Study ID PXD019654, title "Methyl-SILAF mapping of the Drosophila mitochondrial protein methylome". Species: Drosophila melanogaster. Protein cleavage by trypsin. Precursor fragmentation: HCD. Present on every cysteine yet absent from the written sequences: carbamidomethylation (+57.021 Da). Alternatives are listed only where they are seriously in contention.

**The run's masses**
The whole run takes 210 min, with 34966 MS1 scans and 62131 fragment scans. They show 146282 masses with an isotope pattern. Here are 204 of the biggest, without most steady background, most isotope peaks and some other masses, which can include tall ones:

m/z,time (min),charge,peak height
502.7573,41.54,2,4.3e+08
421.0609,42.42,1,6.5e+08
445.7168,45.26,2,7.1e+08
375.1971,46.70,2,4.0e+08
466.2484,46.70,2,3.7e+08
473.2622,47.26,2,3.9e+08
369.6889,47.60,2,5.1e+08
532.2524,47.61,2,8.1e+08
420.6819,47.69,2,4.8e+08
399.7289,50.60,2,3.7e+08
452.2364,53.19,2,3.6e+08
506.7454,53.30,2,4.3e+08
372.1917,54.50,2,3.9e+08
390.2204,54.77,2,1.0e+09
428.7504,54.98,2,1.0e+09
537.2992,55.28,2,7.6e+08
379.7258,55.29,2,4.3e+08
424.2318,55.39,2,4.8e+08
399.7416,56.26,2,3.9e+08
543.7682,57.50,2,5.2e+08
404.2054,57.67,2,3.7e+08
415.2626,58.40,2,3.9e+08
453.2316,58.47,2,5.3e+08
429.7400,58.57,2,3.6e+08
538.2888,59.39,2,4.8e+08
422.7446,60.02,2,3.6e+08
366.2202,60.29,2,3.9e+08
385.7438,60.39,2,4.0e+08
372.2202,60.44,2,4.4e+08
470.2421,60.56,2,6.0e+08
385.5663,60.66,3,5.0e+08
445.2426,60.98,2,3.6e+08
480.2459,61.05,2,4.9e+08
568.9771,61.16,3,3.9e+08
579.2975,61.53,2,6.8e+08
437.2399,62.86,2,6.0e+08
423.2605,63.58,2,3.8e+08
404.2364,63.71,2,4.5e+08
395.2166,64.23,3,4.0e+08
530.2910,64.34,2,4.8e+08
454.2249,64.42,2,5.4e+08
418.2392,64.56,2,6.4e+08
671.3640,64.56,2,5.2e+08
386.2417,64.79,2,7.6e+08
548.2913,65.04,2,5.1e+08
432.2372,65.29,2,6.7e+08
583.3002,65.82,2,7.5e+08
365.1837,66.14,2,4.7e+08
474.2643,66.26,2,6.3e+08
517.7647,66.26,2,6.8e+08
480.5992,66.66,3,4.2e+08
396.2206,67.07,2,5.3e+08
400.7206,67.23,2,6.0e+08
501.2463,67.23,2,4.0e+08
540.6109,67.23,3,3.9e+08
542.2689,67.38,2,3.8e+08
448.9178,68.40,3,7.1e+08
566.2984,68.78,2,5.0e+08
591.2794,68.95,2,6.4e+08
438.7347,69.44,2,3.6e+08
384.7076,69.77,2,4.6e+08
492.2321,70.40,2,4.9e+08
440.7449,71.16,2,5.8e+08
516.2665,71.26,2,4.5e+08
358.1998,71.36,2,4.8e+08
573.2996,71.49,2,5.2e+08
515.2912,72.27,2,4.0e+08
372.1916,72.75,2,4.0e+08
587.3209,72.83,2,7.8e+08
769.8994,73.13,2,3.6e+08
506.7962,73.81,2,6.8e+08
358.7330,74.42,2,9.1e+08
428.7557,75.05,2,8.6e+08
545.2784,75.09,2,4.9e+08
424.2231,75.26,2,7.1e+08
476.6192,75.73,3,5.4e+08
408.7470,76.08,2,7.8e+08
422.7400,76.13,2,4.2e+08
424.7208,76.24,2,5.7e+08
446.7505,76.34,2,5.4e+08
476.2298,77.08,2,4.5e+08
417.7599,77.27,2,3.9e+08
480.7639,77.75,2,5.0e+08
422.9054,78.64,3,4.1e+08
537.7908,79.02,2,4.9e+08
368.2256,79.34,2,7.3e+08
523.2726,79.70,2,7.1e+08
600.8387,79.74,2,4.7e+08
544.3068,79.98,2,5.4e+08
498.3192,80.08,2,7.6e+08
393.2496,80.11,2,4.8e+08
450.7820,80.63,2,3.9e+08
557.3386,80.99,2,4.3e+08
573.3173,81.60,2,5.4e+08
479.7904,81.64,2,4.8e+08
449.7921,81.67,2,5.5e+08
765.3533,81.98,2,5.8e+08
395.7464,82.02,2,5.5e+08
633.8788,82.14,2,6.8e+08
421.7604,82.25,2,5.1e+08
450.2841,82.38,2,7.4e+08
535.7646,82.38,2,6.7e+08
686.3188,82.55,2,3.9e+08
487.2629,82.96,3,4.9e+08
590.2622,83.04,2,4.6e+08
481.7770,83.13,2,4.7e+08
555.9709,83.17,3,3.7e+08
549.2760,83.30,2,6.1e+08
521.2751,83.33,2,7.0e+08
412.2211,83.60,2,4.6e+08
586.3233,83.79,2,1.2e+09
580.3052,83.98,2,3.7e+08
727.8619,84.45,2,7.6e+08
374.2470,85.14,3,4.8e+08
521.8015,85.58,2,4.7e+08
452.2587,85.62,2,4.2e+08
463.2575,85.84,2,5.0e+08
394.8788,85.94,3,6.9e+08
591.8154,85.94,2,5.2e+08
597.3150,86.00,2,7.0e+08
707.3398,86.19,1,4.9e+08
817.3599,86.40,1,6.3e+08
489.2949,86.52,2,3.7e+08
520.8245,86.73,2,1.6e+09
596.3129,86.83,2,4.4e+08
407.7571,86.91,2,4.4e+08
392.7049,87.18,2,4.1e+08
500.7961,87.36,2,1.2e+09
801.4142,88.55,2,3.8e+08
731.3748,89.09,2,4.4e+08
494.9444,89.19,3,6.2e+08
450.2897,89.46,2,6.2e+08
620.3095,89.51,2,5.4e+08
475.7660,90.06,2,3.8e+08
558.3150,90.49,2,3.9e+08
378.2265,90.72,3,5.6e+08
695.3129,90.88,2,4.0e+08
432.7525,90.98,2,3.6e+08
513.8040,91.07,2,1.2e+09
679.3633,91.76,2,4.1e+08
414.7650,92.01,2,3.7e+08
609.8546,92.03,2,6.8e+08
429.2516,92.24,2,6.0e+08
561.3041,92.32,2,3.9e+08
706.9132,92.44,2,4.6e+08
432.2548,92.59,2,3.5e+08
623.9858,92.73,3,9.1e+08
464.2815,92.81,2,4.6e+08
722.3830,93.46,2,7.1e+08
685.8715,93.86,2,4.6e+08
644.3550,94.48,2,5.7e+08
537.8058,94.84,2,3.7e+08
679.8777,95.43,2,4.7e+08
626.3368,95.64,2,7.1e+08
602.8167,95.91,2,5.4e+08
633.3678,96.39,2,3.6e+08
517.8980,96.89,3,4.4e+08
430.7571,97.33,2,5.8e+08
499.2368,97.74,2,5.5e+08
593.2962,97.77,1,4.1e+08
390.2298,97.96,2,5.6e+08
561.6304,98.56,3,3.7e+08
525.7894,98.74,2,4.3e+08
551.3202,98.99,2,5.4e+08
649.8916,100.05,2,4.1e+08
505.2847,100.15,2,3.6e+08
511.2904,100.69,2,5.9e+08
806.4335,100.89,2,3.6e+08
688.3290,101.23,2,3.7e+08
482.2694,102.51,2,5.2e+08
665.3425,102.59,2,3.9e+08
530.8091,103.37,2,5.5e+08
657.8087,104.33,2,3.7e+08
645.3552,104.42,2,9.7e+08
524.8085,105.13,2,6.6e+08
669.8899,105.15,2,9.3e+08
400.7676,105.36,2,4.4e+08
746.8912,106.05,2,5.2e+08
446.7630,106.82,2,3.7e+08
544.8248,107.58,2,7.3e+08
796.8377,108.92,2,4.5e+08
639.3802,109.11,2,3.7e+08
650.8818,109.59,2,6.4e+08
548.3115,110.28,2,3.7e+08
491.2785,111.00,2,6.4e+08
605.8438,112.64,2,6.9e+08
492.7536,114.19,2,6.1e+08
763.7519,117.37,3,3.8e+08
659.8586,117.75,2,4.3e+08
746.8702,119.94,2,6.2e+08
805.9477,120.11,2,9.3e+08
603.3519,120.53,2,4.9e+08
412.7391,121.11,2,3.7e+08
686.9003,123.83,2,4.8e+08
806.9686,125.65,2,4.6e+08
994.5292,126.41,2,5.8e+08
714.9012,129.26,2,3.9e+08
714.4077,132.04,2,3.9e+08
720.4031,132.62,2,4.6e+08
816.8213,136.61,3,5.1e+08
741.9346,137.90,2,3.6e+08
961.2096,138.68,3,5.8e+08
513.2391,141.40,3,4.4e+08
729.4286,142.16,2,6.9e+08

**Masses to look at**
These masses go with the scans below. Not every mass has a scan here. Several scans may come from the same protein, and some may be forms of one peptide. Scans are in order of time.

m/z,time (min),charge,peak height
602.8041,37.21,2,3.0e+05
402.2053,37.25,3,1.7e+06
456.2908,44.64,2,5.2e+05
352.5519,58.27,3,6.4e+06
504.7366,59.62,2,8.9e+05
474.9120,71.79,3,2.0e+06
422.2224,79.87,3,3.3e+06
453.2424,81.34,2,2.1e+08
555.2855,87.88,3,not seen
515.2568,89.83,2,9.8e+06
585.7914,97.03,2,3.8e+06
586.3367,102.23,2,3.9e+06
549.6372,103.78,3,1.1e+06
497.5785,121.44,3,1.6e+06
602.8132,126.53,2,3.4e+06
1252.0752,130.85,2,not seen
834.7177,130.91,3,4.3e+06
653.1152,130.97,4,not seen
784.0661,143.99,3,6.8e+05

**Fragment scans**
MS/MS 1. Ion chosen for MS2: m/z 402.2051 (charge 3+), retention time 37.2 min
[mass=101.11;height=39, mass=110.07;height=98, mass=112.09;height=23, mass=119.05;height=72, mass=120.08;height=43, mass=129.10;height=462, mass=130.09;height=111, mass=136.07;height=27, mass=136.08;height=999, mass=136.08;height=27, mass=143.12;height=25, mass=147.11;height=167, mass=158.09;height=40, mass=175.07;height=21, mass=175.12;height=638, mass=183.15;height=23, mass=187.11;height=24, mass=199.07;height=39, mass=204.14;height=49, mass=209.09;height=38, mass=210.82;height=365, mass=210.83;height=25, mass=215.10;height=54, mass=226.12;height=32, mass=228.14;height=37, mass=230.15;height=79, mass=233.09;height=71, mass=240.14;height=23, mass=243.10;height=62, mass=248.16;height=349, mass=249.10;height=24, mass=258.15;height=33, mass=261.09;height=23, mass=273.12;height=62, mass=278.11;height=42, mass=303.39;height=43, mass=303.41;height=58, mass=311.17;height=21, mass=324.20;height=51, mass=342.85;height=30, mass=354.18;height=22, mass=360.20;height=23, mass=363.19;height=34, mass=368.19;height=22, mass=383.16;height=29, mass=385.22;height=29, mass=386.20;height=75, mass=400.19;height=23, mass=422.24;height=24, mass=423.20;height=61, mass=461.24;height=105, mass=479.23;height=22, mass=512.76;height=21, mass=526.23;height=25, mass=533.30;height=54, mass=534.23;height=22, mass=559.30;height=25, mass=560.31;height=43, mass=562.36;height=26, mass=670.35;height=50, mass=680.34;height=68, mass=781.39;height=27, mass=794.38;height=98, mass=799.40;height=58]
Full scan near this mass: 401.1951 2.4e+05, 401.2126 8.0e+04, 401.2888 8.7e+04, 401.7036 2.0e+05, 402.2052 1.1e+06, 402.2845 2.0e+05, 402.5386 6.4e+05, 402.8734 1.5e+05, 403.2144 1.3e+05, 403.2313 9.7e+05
Proposed peptides: {"YNKEHGLDTK": "high, 99%"}
Source protein: RH67738p (CG30373, Q8IGB5)
Ions assigned: {"imm. K": 101.11, "imm. H": 110.07, "y1-H2O": 129.10, "y1-NH3": 130.09, "imm. Y": 136.08, "y1": 147.11, "y2-H2O": 230.15, "y2": 248.16, "y5-H2O 2+": 258.15, "b2-NH3": 261.09, "b2": 278.11, "y3": 363.19, "int. HGLD": 423.20, "b8 2+": 479.23, "y9-NH3 2+": 512.76, "y5": 533.30, "y6": 670.35, "y7-H2O": 781.39, "y7": 799.40}

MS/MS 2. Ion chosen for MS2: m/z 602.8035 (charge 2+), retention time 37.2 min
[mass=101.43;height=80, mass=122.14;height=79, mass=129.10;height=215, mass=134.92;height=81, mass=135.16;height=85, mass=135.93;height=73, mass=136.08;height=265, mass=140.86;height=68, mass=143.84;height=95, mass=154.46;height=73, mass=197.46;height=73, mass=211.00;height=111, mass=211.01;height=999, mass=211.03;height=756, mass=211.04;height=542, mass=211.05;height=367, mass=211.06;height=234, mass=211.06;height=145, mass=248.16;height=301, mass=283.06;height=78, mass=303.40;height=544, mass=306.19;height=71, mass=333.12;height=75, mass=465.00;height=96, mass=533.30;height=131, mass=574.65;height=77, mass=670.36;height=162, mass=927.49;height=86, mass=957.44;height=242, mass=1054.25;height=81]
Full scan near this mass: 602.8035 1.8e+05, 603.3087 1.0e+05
Same neutral mass as scan 1, in a different charge state and at about the same time. The peaks in common include that scan's y2, y5 and y6.
Proposed peptides: {"YNKEHGLDTK": "fairly high, 90%"}
Source protein: RH67738p (CG30373, Q8IGB5)
Ions assigned: {"y1-H2O": 129.10, "imm. Y": 136.08, "y2": 248.16, "y5": 533.30, "y6": 670.36, "y8": 927.49, "b8": 957.44}

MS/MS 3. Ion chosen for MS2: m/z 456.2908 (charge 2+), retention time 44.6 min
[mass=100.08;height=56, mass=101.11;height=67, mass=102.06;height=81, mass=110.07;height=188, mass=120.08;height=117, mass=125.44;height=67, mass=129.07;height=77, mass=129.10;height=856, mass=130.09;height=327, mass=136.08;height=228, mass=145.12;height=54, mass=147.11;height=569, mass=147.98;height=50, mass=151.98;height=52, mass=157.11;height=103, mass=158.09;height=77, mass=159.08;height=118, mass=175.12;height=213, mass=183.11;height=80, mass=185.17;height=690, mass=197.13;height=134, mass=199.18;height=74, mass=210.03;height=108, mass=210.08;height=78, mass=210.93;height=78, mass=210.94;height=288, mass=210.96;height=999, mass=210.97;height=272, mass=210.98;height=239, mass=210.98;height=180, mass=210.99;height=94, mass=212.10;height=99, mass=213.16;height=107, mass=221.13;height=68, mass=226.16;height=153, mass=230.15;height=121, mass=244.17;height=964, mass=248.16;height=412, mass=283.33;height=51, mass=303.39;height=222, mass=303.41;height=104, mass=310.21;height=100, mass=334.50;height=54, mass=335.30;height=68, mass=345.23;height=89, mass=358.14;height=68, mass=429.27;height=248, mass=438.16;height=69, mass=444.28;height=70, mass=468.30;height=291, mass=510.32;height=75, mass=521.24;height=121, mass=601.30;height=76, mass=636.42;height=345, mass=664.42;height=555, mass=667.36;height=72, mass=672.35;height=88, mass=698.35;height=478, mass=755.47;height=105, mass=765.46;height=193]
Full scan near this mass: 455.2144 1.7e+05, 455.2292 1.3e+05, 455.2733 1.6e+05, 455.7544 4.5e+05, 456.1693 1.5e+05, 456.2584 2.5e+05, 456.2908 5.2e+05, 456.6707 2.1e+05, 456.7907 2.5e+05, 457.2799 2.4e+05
Proposed peptides: no reliable match

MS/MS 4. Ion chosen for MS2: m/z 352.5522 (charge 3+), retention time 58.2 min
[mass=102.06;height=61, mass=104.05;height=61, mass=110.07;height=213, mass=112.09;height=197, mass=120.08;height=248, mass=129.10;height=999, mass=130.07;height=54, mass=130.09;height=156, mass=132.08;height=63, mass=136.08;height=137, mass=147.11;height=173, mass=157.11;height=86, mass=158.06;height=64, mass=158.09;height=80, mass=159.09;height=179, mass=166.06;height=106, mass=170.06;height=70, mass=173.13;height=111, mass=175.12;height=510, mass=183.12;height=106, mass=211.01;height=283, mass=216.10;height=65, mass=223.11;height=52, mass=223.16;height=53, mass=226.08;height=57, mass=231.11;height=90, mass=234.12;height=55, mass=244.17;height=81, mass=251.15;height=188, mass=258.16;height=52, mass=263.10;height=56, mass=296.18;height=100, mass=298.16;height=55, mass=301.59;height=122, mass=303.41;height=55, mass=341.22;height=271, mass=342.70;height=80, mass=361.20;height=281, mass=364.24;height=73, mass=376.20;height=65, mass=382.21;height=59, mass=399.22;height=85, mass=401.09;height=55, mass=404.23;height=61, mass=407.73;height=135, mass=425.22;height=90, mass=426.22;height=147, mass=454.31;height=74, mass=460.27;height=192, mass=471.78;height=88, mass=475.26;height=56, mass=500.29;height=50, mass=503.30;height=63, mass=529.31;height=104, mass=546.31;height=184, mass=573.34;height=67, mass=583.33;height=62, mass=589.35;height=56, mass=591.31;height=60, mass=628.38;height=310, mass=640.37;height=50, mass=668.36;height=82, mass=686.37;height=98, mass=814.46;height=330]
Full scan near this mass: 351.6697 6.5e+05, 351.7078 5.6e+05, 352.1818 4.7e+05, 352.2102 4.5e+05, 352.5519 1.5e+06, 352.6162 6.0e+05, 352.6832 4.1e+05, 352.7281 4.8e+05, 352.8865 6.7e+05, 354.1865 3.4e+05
Proposed peptides: {"LKWLS[-18.0106]ISAR": "low, 40%", "LKWLSIS[-18.0106]AR": "very low, 35%", "LKKM[+15.9949]PTPPK": "very low, 10%"}
Source protein: RNA helicase (fs(1)Yb, A0A075BLM7), if the peptide is right
Ions assigned (first sequence): {"imm. R-NH3": 112.09, "y1-H2O": 157.11, "y1-NH3": 158.09, "imm. W": 159.09, "y1": 175.12, "y7-NH3 2+": 399.22, "y7 2+": 407.73, "y8 2+": 471.78, "y6": 628.38, "y7": 814.46}

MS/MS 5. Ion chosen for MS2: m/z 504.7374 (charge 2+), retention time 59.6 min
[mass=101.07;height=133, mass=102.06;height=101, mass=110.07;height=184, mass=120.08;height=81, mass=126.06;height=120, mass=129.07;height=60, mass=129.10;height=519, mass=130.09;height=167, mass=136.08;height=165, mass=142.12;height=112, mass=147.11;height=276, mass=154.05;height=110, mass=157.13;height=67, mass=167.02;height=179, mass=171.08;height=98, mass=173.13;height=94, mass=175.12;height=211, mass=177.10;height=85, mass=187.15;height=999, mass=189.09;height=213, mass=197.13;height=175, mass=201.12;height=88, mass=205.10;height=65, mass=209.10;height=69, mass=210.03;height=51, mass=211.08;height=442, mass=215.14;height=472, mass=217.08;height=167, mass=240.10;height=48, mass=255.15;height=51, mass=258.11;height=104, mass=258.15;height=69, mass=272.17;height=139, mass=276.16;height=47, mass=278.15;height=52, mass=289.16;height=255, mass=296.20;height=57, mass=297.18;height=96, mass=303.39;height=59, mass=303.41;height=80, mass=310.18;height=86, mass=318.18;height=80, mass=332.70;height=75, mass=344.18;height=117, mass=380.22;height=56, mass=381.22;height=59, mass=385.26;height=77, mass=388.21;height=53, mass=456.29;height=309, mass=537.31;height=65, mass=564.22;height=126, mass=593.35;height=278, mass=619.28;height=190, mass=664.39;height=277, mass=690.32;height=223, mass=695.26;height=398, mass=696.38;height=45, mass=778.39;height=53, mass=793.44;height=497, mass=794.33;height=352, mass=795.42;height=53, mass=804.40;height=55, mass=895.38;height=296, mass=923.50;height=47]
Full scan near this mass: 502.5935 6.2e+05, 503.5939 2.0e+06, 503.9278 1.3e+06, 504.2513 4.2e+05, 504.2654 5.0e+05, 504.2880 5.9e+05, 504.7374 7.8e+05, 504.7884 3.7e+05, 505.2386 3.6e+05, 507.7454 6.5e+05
Proposed peptides: {"ITVMCDNR": "high, 99%"}
Source protein: Beta-glucuronidase (betaGlu, Q9V9T9)
Ions assigned: {"y1": 175.12, "a2": 187.15, "b2-H2O": 197.13, "b2": 215.14, "y2": 289.16, "b3-H2O": 296.20, "y4": 564.22, "y5": 695.26, "y6": 794.33, "y7": 895.38}
Looks chimeric with: TLEAHALPR, 2+, precursor 504.29. Ions: y2 272.17, b3 344.18, y3 385.26, y4 456.29, y5 593.35, y6 664.39, y7 793.44

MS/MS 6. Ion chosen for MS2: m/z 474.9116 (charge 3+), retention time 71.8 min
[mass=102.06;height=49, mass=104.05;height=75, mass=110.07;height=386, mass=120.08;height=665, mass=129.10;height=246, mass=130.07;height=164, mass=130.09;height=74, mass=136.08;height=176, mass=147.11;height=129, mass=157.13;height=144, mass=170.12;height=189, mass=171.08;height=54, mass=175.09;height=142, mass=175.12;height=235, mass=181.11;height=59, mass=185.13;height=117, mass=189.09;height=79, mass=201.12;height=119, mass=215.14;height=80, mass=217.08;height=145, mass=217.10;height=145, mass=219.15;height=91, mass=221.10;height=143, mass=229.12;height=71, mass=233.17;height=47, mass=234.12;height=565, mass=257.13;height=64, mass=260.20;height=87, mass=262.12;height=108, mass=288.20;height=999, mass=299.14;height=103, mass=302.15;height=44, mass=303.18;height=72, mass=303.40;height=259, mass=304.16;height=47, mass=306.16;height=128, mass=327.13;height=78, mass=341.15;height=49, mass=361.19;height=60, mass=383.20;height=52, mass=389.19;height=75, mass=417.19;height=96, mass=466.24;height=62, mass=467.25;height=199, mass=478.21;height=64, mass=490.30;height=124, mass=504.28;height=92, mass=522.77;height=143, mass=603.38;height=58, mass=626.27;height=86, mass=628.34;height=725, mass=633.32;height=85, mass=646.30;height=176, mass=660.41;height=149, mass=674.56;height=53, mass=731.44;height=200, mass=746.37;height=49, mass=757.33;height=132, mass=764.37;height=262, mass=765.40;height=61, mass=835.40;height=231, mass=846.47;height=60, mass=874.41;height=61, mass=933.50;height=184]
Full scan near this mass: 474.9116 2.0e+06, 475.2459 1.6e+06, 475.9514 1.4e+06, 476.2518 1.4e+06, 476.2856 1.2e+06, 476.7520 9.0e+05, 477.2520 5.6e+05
Proposed peptides: {"NFVEPAHPQDIR": "high, 99%"}
Source protein: FI24221p1 (CG1628-RB, X4Z298)
Ions assigned: {"imm. E": 102.06, "imm. H": 110.07, "imm. F": 120.08, "y1": 175.12, "int. VE-CO": 201.12, "int. VE": 229.12, "a2": 234.12, "b2": 262.12, "y2": 288.20, "y5-NH3 2+": 306.16, "int. PQD": 341.15, "b3": 361.19, "y6 2+": 383.20, "y8 2+": 467.25, "int. HPQD": 478.21, "y9-H2O 2+": 522.77, "y5": 628.34, "int. PAHPQD": 646.30, "y6": 765.40, "y8": 933.50}

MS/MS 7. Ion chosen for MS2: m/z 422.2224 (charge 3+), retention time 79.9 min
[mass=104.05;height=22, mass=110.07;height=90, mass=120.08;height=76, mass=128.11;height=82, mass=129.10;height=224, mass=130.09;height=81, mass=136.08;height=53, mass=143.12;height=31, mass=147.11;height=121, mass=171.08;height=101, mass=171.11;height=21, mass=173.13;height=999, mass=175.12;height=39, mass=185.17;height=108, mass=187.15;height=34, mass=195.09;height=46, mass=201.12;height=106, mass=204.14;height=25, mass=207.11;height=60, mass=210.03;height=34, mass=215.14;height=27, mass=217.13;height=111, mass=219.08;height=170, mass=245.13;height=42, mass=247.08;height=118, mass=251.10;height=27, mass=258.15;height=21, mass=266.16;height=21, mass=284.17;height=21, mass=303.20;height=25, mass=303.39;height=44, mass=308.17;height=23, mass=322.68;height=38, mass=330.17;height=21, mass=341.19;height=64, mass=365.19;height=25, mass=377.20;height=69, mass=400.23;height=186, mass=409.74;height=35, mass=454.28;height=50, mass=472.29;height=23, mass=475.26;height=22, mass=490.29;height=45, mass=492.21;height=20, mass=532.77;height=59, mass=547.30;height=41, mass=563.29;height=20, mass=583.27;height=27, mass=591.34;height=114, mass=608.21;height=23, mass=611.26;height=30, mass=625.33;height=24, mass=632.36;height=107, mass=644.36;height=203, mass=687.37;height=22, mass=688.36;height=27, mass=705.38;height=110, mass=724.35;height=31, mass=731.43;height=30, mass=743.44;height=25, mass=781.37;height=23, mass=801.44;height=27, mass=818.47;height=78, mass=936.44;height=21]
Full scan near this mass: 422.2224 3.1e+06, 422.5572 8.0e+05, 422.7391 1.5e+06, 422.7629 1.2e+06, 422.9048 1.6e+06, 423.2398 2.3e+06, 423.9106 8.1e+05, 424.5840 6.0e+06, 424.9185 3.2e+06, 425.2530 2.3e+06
Proposed peptides: none found

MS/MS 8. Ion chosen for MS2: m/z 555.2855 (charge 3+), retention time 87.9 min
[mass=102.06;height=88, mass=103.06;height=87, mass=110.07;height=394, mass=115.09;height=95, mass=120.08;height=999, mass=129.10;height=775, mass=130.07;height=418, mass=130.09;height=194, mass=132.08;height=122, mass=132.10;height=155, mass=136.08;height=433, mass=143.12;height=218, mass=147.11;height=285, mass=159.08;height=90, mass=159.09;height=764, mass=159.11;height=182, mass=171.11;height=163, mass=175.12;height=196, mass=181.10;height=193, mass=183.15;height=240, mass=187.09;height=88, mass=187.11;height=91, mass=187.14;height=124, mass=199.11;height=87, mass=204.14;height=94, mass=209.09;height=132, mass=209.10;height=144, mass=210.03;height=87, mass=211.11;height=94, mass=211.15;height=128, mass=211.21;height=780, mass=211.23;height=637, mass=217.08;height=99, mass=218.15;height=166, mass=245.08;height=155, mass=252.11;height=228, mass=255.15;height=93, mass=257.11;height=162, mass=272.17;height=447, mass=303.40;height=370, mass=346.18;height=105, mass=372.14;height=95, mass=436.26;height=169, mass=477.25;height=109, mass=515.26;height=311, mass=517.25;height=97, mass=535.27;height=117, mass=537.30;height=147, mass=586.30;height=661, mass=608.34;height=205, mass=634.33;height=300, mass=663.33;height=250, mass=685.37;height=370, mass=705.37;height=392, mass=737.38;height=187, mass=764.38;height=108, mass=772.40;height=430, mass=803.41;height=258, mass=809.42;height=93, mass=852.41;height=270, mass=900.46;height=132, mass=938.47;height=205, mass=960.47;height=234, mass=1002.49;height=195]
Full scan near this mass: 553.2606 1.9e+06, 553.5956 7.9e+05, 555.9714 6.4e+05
Proposed peptides: {"NHPSVVAWSVANEPR at M+1": "high, 99%"}
Source protein: Beta-glucuronidase (betaGlu, Q9V9T9)
Ions assigned: {"imm. E": 102.06, "imm. H": 110.07, "imm. W": 159.09, "y1": 175.12, "b2": 252.11, "y2-NH3": 255.15, "y2": 272.17, "y4": 515.26, "b5-H2O": 517.25, "b5": 535.27, "y5": 586.30, "b6": 634.33, "y6": 685.37, "b7": 705.37, "y7": 772.40, "b9-H2O": 960.47}

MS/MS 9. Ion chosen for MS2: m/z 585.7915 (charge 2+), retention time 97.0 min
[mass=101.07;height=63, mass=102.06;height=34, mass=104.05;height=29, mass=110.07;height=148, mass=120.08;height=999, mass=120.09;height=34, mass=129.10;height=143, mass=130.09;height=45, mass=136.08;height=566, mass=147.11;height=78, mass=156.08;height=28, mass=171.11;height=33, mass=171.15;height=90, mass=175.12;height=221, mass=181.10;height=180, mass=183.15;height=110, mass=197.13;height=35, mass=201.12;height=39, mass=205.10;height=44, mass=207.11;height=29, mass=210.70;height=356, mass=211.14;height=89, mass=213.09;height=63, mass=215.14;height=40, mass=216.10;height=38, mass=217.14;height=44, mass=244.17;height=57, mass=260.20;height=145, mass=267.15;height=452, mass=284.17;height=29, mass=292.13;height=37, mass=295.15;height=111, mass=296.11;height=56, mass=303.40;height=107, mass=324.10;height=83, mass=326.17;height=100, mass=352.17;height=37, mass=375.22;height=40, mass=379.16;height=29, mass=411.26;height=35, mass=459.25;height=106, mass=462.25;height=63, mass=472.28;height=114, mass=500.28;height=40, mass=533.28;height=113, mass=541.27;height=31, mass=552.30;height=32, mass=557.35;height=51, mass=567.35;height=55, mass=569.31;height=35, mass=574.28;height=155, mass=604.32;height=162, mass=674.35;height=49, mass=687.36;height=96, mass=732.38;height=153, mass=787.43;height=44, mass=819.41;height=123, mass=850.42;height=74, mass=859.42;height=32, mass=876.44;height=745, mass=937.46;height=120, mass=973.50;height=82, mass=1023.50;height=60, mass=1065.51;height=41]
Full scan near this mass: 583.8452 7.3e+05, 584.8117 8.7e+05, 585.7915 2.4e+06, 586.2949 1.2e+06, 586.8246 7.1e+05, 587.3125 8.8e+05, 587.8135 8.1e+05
Proposed peptides: {"FFGSQAATWR": "high, 99%"}
Source protein: RH67738p (CG30373, Q8IGB5)
Ions assigned: {"imm. Q": 101.07, "imm. F": 120.08, "y1": 175.12, "int. FG": 205.10, "int. SQ": 216.10, "a2": 267.15, "int. FGS": 292.13, "b2": 295.15, "b3": 352.17, "y3": 462.25, "y4": 533.28, "y5": 604.32, "y6": 732.38, "y7": 819.41, "y8": 876.44, "y9": 1023.50}

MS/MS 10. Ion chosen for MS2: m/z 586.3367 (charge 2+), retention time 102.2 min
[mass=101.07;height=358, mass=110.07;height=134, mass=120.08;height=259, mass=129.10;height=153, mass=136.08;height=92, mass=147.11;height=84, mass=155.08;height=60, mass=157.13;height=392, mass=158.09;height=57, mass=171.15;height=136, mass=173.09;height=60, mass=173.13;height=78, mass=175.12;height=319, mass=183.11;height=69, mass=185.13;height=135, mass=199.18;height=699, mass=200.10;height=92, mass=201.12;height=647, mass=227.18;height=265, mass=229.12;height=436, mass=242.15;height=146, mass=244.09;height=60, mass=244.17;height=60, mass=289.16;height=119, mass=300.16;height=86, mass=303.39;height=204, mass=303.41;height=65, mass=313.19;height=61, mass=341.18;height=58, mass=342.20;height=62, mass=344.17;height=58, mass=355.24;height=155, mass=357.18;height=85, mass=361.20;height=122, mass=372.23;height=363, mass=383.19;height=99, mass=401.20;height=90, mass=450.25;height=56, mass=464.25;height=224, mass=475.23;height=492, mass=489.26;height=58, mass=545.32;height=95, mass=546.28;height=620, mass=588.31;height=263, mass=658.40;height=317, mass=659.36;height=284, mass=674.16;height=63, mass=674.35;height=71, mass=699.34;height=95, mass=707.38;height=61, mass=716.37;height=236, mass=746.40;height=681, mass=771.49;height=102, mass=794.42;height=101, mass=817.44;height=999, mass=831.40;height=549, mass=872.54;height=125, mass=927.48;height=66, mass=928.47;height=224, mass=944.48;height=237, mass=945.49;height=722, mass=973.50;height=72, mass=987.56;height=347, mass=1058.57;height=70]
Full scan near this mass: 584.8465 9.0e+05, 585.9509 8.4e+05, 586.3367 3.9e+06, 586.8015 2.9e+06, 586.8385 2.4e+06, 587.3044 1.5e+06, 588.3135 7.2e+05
Proposed peptides: {"LLQASLGQWR": "high, 99%"}
Source protein: EG:80H7.10 protein (EG:80H7.10, Q9XZT2)
Ions assigned: {"imm. Q": 101.07, "y1-NH3": 158.09, "int. SL-CO": 173.13, "y1": 175.12, "int. SL-H2O": 183.11, "a2": 199.18, "int. QA": 200.10, "int. SL": 201.12, "b2": 227.18, "int. LQ": 242.15, "int. LQA": 313.19, "y2-NH3": 344.17, "b3": 355.24, "y2": 361.20, "y8-H2O 2+": 464.25, "y3": 489.26, "y4": 546.28, "y5": 659.36, "y6": 746.40, "y7": 817.44, "y8-H2O": 927.48, "y8-NH3": 928.47, "y8": 945.49, "y9": 1058.57}
Looks chimeric with: DLLDQIGEGGR, 2+, precursor 586.80. Ions: b2 229.12, y3 289.16, b3 342.20, y5 475.23, y6 588.31, y7 716.37, y8 831.40, y9 944.48

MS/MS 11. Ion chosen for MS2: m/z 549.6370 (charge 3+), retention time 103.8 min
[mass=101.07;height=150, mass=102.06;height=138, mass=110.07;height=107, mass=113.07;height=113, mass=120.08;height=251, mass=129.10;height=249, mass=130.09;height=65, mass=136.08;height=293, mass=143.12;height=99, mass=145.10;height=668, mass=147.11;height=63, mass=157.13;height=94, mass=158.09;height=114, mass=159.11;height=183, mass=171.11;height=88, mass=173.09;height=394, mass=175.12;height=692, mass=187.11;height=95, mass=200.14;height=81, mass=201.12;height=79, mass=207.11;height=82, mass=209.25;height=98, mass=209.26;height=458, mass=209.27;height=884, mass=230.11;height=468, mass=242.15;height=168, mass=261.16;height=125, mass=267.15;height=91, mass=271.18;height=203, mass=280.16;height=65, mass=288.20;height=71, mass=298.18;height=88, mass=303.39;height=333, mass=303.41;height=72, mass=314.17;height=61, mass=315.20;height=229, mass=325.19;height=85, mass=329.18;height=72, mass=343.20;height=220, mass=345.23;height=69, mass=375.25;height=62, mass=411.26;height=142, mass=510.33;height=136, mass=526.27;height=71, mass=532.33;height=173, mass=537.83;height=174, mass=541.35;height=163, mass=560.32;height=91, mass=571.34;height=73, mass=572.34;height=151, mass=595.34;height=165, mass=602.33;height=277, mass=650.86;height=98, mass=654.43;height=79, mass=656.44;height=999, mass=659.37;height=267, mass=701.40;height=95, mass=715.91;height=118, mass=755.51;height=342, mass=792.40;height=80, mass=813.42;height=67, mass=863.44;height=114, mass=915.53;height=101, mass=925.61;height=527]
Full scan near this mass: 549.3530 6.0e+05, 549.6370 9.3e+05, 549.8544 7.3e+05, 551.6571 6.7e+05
Proposed peptides: {"ESLQDTYRLPVGIR": "high, 99%"}
Source protein: Beta-glucuronidase (betaGlu, Q9V9T9)
Ions assigned: {"imm. Q": 101.07, "a1": 102.06, "imm. Y": 136.08, "y1-NH3": 158.09, "y1": 175.12, "y5 2+": 271.18, "y2": 288.20, "int. SLQ": 329.18, "y3": 345.23, "y9 2+": 537.83, "y5": 541.35, "y10 2+": 595.34, "y11-NH3 2+": 650.86, "y6": 654.43, "y11 2+": 659.37, "y12 2+": 715.91}

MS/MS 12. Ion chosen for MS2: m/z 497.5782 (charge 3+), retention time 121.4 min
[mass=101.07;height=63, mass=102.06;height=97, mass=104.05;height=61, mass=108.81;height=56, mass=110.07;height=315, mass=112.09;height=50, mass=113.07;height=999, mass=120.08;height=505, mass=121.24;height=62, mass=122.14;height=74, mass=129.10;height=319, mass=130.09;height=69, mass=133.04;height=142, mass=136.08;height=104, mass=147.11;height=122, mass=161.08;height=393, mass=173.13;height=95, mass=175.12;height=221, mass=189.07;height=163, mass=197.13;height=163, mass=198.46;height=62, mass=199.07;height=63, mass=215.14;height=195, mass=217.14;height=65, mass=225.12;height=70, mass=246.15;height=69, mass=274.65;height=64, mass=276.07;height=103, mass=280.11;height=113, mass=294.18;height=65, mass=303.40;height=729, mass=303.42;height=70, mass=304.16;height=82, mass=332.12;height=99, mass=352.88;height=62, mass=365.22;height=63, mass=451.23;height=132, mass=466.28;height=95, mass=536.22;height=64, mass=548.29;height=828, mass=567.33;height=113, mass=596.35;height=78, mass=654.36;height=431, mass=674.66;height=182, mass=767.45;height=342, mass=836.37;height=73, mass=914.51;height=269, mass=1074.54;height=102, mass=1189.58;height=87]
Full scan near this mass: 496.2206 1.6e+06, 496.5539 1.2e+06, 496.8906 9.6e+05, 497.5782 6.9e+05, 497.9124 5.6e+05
Proposed peptides: {"GMLDCFLSTYRK": "high, 99%"}
Source protein: FI24221p1 (CG1628-RB, X4Z298)
Ions assigned: {"imm. M": 104.05, "imm. R-NH3": 112.09, "imm. F": 120.08, "y1-H2O": 129.10, "y1-NH3": 130.09, "imm. C(cam)": 133.04, "imm. Y": 136.08, "y1": 147.11, "a2": 161.08, "b2": 189.07, "y3": 466.28, "int. LDCF": 536.22, "y4": 567.33, "y5": 654.36, "y6": 767.45, "y7": 914.51, "y8": 1074.54, "y9": 1189.58}

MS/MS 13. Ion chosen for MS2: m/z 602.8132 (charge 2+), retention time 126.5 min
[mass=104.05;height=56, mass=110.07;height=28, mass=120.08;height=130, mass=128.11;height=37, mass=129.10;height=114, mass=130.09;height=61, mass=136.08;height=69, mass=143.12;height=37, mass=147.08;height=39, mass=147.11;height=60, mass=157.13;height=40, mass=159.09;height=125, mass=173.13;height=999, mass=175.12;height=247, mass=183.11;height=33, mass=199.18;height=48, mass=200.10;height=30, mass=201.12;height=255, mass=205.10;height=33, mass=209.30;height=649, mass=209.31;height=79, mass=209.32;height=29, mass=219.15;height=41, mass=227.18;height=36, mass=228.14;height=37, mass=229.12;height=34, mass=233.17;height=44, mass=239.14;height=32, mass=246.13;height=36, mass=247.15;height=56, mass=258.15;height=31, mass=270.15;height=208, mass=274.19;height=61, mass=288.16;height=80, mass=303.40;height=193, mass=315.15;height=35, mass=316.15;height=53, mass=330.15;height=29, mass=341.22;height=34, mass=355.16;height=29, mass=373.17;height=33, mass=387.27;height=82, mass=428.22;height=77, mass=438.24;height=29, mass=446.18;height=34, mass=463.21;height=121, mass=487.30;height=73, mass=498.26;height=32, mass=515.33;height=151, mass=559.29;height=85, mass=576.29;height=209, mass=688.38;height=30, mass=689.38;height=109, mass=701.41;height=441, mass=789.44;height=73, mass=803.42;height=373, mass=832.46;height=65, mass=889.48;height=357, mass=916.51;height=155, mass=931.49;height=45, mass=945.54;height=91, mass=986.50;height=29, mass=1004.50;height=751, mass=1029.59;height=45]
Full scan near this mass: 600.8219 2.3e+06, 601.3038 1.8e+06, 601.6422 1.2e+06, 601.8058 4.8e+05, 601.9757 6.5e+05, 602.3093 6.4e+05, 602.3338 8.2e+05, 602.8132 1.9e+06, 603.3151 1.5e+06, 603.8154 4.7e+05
Proposed peptides: {"SLDGMWQLVR": "high, 99%"}
Source protein: Beta-glucuronidase (betaGlu, Q9V9T9)
Ions assigned: {"imm. M": 104.05, "imm. W": 159.09, "a2": 173.13, "y1": 175.12, "b2-H2O": 183.11, "b2": 201.12, "int. LD": 229.12, "y2": 274.19, "a3": 288.16, "int. WQ": 315.15, "b3": 316.15, "int. QLV": 341.22, "b4-H2O": 355.16, "b4": 373.17, "y3": 387.27, "y4": 515.33, "y5": 701.41, "y6": 832.46, "y7": 889.48, "y8-H2O": 986.50, "y8": 1004.50}

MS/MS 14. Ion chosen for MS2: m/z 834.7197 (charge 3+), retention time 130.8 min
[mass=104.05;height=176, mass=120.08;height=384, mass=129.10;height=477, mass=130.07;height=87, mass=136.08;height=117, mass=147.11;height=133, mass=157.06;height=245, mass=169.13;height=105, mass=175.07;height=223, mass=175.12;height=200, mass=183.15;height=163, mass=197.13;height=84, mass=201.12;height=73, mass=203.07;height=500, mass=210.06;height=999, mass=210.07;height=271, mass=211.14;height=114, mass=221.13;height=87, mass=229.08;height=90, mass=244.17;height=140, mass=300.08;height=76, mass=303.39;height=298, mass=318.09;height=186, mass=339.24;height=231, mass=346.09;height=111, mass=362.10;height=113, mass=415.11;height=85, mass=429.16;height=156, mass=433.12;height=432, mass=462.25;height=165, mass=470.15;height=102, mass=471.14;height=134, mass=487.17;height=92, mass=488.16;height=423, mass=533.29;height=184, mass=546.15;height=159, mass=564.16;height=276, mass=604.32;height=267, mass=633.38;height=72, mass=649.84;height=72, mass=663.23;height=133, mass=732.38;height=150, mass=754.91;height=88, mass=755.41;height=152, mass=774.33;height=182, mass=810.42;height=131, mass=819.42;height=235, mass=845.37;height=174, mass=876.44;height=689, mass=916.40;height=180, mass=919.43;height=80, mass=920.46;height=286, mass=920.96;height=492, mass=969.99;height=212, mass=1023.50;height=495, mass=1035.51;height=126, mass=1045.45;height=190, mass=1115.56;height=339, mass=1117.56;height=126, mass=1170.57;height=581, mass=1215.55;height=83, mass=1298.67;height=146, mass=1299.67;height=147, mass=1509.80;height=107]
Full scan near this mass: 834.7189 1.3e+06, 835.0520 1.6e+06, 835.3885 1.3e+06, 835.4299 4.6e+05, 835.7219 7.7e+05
Relative to scan 9, this peptide measures about 1331.57 Da heavier. The peaks in common include scan 9's y1, y3, y4, y5, y6, y7, y8 and y9.
Proposed peptides: {"SDDDMVSDEPIKFFGSQAATWR": "high, 99%"}
Source protein: RH67738p (CG30373, Q8IGB5)
Ions assigned: {"imm. M": 104.05, "imm. F": 120.08, "a2": 175.07, "y1": 175.12, "int. PI-CO": 183.15, "b2": 203.07, "int. PI": 211.14, "b3-H2O": 300.08, "b3": 318.09, "int. PIK": 339.24, "int. DDD": 346.09, "int. DDM": 362.10, "b4-H2O": 415.11, "int. SDEP": 429.16, "b4": 433.12, "y3": 462.25, "y4": 533.29, "b5-H2O": 546.15, "b5": 564.16, "y5": 604.32, "int. PIKFF": 633.38, "y11 2+": 649.84, "b6": 663.23, "y6": 732.38, "y13 2+": 754.91, "y13 2+ M+1": 755.41, "y14-H2O 2+": 810.42, "y7": 819.42, "y8": 876.44, "y16 2+": 920.46, "y16 2+ M+1": 920.96, "y17 2+": 969.99, "y9": 1023.50, "y18 2+": 1035.51, "y10": 1170.57, "y11": 1298.67, "y11 M+1": 1299.67}

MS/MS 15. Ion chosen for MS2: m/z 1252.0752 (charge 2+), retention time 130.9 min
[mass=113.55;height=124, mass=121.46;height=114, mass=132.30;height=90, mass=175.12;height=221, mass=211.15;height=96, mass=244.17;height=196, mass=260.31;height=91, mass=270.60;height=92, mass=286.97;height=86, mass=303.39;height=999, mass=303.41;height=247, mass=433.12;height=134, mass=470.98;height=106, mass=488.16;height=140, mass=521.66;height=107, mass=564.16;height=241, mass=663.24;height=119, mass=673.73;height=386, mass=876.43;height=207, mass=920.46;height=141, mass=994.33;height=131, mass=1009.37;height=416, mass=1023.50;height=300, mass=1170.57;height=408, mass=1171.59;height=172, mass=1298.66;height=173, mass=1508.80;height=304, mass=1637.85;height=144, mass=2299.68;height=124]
Proposed peptides: {"SDDDMVSDEPIKFFGSQAATWR at M+1": "fairly high, 90%"}
Source protein: RH67738p (CG30373, Q8IGB5)
Ions assigned: {"y1": 175.12, "int. PI": 211.15, "b4": 433.12, "b5": 564.16, "b6": 663.24, "y8": 876.43, "y16 2+": 920.46, "b9": 994.33, "y9": 1023.50, "y10": 1170.57, "y11": 1298.66, "y13": 1508.80, "y14": 1637.85}

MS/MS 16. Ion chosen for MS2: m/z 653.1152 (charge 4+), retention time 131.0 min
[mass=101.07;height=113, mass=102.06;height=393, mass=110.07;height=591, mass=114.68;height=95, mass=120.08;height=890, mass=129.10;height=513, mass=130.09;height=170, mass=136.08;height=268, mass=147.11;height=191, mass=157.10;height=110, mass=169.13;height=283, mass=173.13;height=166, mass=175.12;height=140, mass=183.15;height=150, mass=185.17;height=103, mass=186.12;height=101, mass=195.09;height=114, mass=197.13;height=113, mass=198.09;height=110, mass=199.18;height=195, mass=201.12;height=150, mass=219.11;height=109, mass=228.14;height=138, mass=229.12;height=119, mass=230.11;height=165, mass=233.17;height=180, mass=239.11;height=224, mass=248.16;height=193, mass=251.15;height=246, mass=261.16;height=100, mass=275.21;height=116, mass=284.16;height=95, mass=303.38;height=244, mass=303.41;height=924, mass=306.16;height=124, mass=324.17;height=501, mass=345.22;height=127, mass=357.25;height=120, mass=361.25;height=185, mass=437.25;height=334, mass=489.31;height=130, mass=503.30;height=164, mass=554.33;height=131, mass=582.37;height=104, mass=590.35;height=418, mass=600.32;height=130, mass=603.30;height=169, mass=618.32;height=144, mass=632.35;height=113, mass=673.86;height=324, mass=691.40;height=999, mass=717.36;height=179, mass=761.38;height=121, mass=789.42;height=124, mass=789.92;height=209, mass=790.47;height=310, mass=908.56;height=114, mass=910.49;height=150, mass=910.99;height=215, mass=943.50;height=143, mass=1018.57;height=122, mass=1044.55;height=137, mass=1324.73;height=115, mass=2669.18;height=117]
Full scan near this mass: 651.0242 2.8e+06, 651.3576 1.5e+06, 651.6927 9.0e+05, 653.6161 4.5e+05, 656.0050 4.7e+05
Proposed peptides: {"SVHLYTTPLLHISDLEVTTQLTK": "high, 99%"}
Source protein: Beta-glucuronidase (betaGlu, Q9V9T9)
Ions assigned: {"imm. Q": 101.07, "imm. E": 102.06, "imm. H": 110.07, "y1-H2O": 129.10, "y1-NH3": 130.09, "imm. Y": 136.08, "y1": 147.11, "y2": 248.16, "b3-H2O": 306.16, "b3": 324.17, "y3": 361.25, "b4": 437.25, "y4": 489.31, "y5": 590.35, "b5": 600.32, "y6": 691.40, "b14 2+": 789.42, "b14 2+ M+1": 789.92, "y7": 790.47, "b16 2+": 910.49, "b16 2+ M+1": 910.99}

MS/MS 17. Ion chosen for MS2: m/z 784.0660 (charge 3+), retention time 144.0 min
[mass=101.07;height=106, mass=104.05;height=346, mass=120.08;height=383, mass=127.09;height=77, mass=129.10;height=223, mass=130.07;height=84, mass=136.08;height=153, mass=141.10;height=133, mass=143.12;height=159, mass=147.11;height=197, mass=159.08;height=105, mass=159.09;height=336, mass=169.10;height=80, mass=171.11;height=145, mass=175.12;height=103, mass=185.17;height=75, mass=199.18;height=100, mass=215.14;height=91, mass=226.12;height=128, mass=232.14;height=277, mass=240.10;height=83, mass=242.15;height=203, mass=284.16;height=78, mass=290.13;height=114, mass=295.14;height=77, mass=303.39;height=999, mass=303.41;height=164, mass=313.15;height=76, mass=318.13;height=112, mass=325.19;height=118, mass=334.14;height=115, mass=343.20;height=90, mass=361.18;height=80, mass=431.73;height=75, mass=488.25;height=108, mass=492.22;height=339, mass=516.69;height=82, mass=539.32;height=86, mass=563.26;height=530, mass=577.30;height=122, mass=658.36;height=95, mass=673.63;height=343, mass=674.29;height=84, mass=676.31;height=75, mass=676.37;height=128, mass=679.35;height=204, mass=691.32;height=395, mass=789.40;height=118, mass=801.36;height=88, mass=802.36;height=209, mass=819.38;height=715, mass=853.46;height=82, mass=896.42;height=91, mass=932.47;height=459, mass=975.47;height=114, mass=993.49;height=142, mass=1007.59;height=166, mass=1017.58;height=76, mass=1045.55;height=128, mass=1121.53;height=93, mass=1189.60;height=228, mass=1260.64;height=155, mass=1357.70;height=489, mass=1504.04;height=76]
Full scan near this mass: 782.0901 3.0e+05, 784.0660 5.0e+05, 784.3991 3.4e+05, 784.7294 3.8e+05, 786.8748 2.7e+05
Proposed peptides: {"GALTYAVMWPAGSLIQQAMEGR": "high, 99%"}
Source protein: EG:80H7.10 protein (EG:80H7.10, Q9XZT2)
Ions assigned: {"a2": 101.07, "imm. M": 104.05, "imm. Y": 136.08, "int. PA-CO": 141.10, "int. AV-CO": 143.12, "imm. W": 159.09, "int. PA": 169.10, "int. AV": 171.11, "y1": 175.12, "int. LT": 215.14, "int. PAG": 226.12, "y2": 232.14, "b3": 242.15, "int. MW-CO": 290.13, "int. PAGS": 313.15, "int. MW": 318.13, "b4-H2O": 325.19, "b4": 343.20, "y3": 361.18, "b5-H2O": 488.25, "y4": 492.22, "int. PAGSLI": 539.32, "y5": 563.26, "b6": 577.30, "b7-H2O": 658.36, "y6-NH3": 674.29, "b7": 676.37, "y13 2+": 679.35, "y6": 691.32, "b8-H2O": 789.40, "y7-H2O": 801.36, "y7-NH3": 802.36, "y7": 819.38, "y8": 932.47, "b9-H2O": 975.47, "b9": 993.49, "y9": 1045.55, "y11": 1189.60, "y12": 1260.64, "y13": 1357.70}

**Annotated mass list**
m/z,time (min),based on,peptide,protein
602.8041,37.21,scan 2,YNKEHGLDTK,RH67738p (Q8IGB5)
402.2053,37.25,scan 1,YNKEHGLDTK,RH67738p (Q8IGB5)
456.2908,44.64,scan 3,unknown,-
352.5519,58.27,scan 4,LKWLS[-18.0106]ISAR (only a guess),"fs(1)Yb, if the peptide is right"
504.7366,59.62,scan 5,ITVMCDNR,betaGlu
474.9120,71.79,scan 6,NFVEPAHPQDIR,FI24221p1 (X4Z298)
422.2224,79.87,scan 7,unknown,-
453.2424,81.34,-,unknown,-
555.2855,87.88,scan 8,NHPSVVAWSVANEPR at M+1,betaGlu
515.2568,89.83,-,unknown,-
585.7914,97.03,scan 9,FFGSQAATWR,RH67738p (Q8IGB5)
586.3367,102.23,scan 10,LLQASLGQWR,EG:80H7.10
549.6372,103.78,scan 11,ESLQDTYRLPVGIR,betaGlu
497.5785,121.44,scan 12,GMLDCFLSTYRK,FI24221p1 (X4Z298)
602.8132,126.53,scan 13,SLDGMWQLVR,betaGlu
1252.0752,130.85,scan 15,SDDDMVSDEPIKFFGSQAATWR at M+1,RH67738p (Q8IGB5)
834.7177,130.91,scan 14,SDDDMVSDEPIKFFGSQAATWR,RH67738p (Q8IGB5)
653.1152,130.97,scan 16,SVHLYTTPLLHISDLEVTTQLTK,betaGlu
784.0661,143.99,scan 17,GALTYAVMWPAGSLIQQAMEGR,EG:80H7.10

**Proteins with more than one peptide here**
- Scans 1, 2, 9, 14 and 15: 3 peptides of RH67738p (CG30373, Q8IGB5). These scans cover residues 60-81 and 147-156 of its 179 residues.
- Scans 5, 8, 11, 13 and 16: 5 peptides of Beta-glucuronidase (betaGlu, Q9V9T9). These scans cover residues 69-78, 192-199, 238-260, 348-361 and 470-484 of its 686 residues.
- Scans 6 and 12: 2 peptides of FI24221p1 (CG1628-RB, X4Z298). These scans cover residues 256-267 and 353-364 of its 509 residues.
- Scans 10 and 17: 2 peptides of EG:80H7.10 protein (EG:80H7.10, Q9XZT2). These scans cover residues 8-17 and 28-49 of its 196 residues.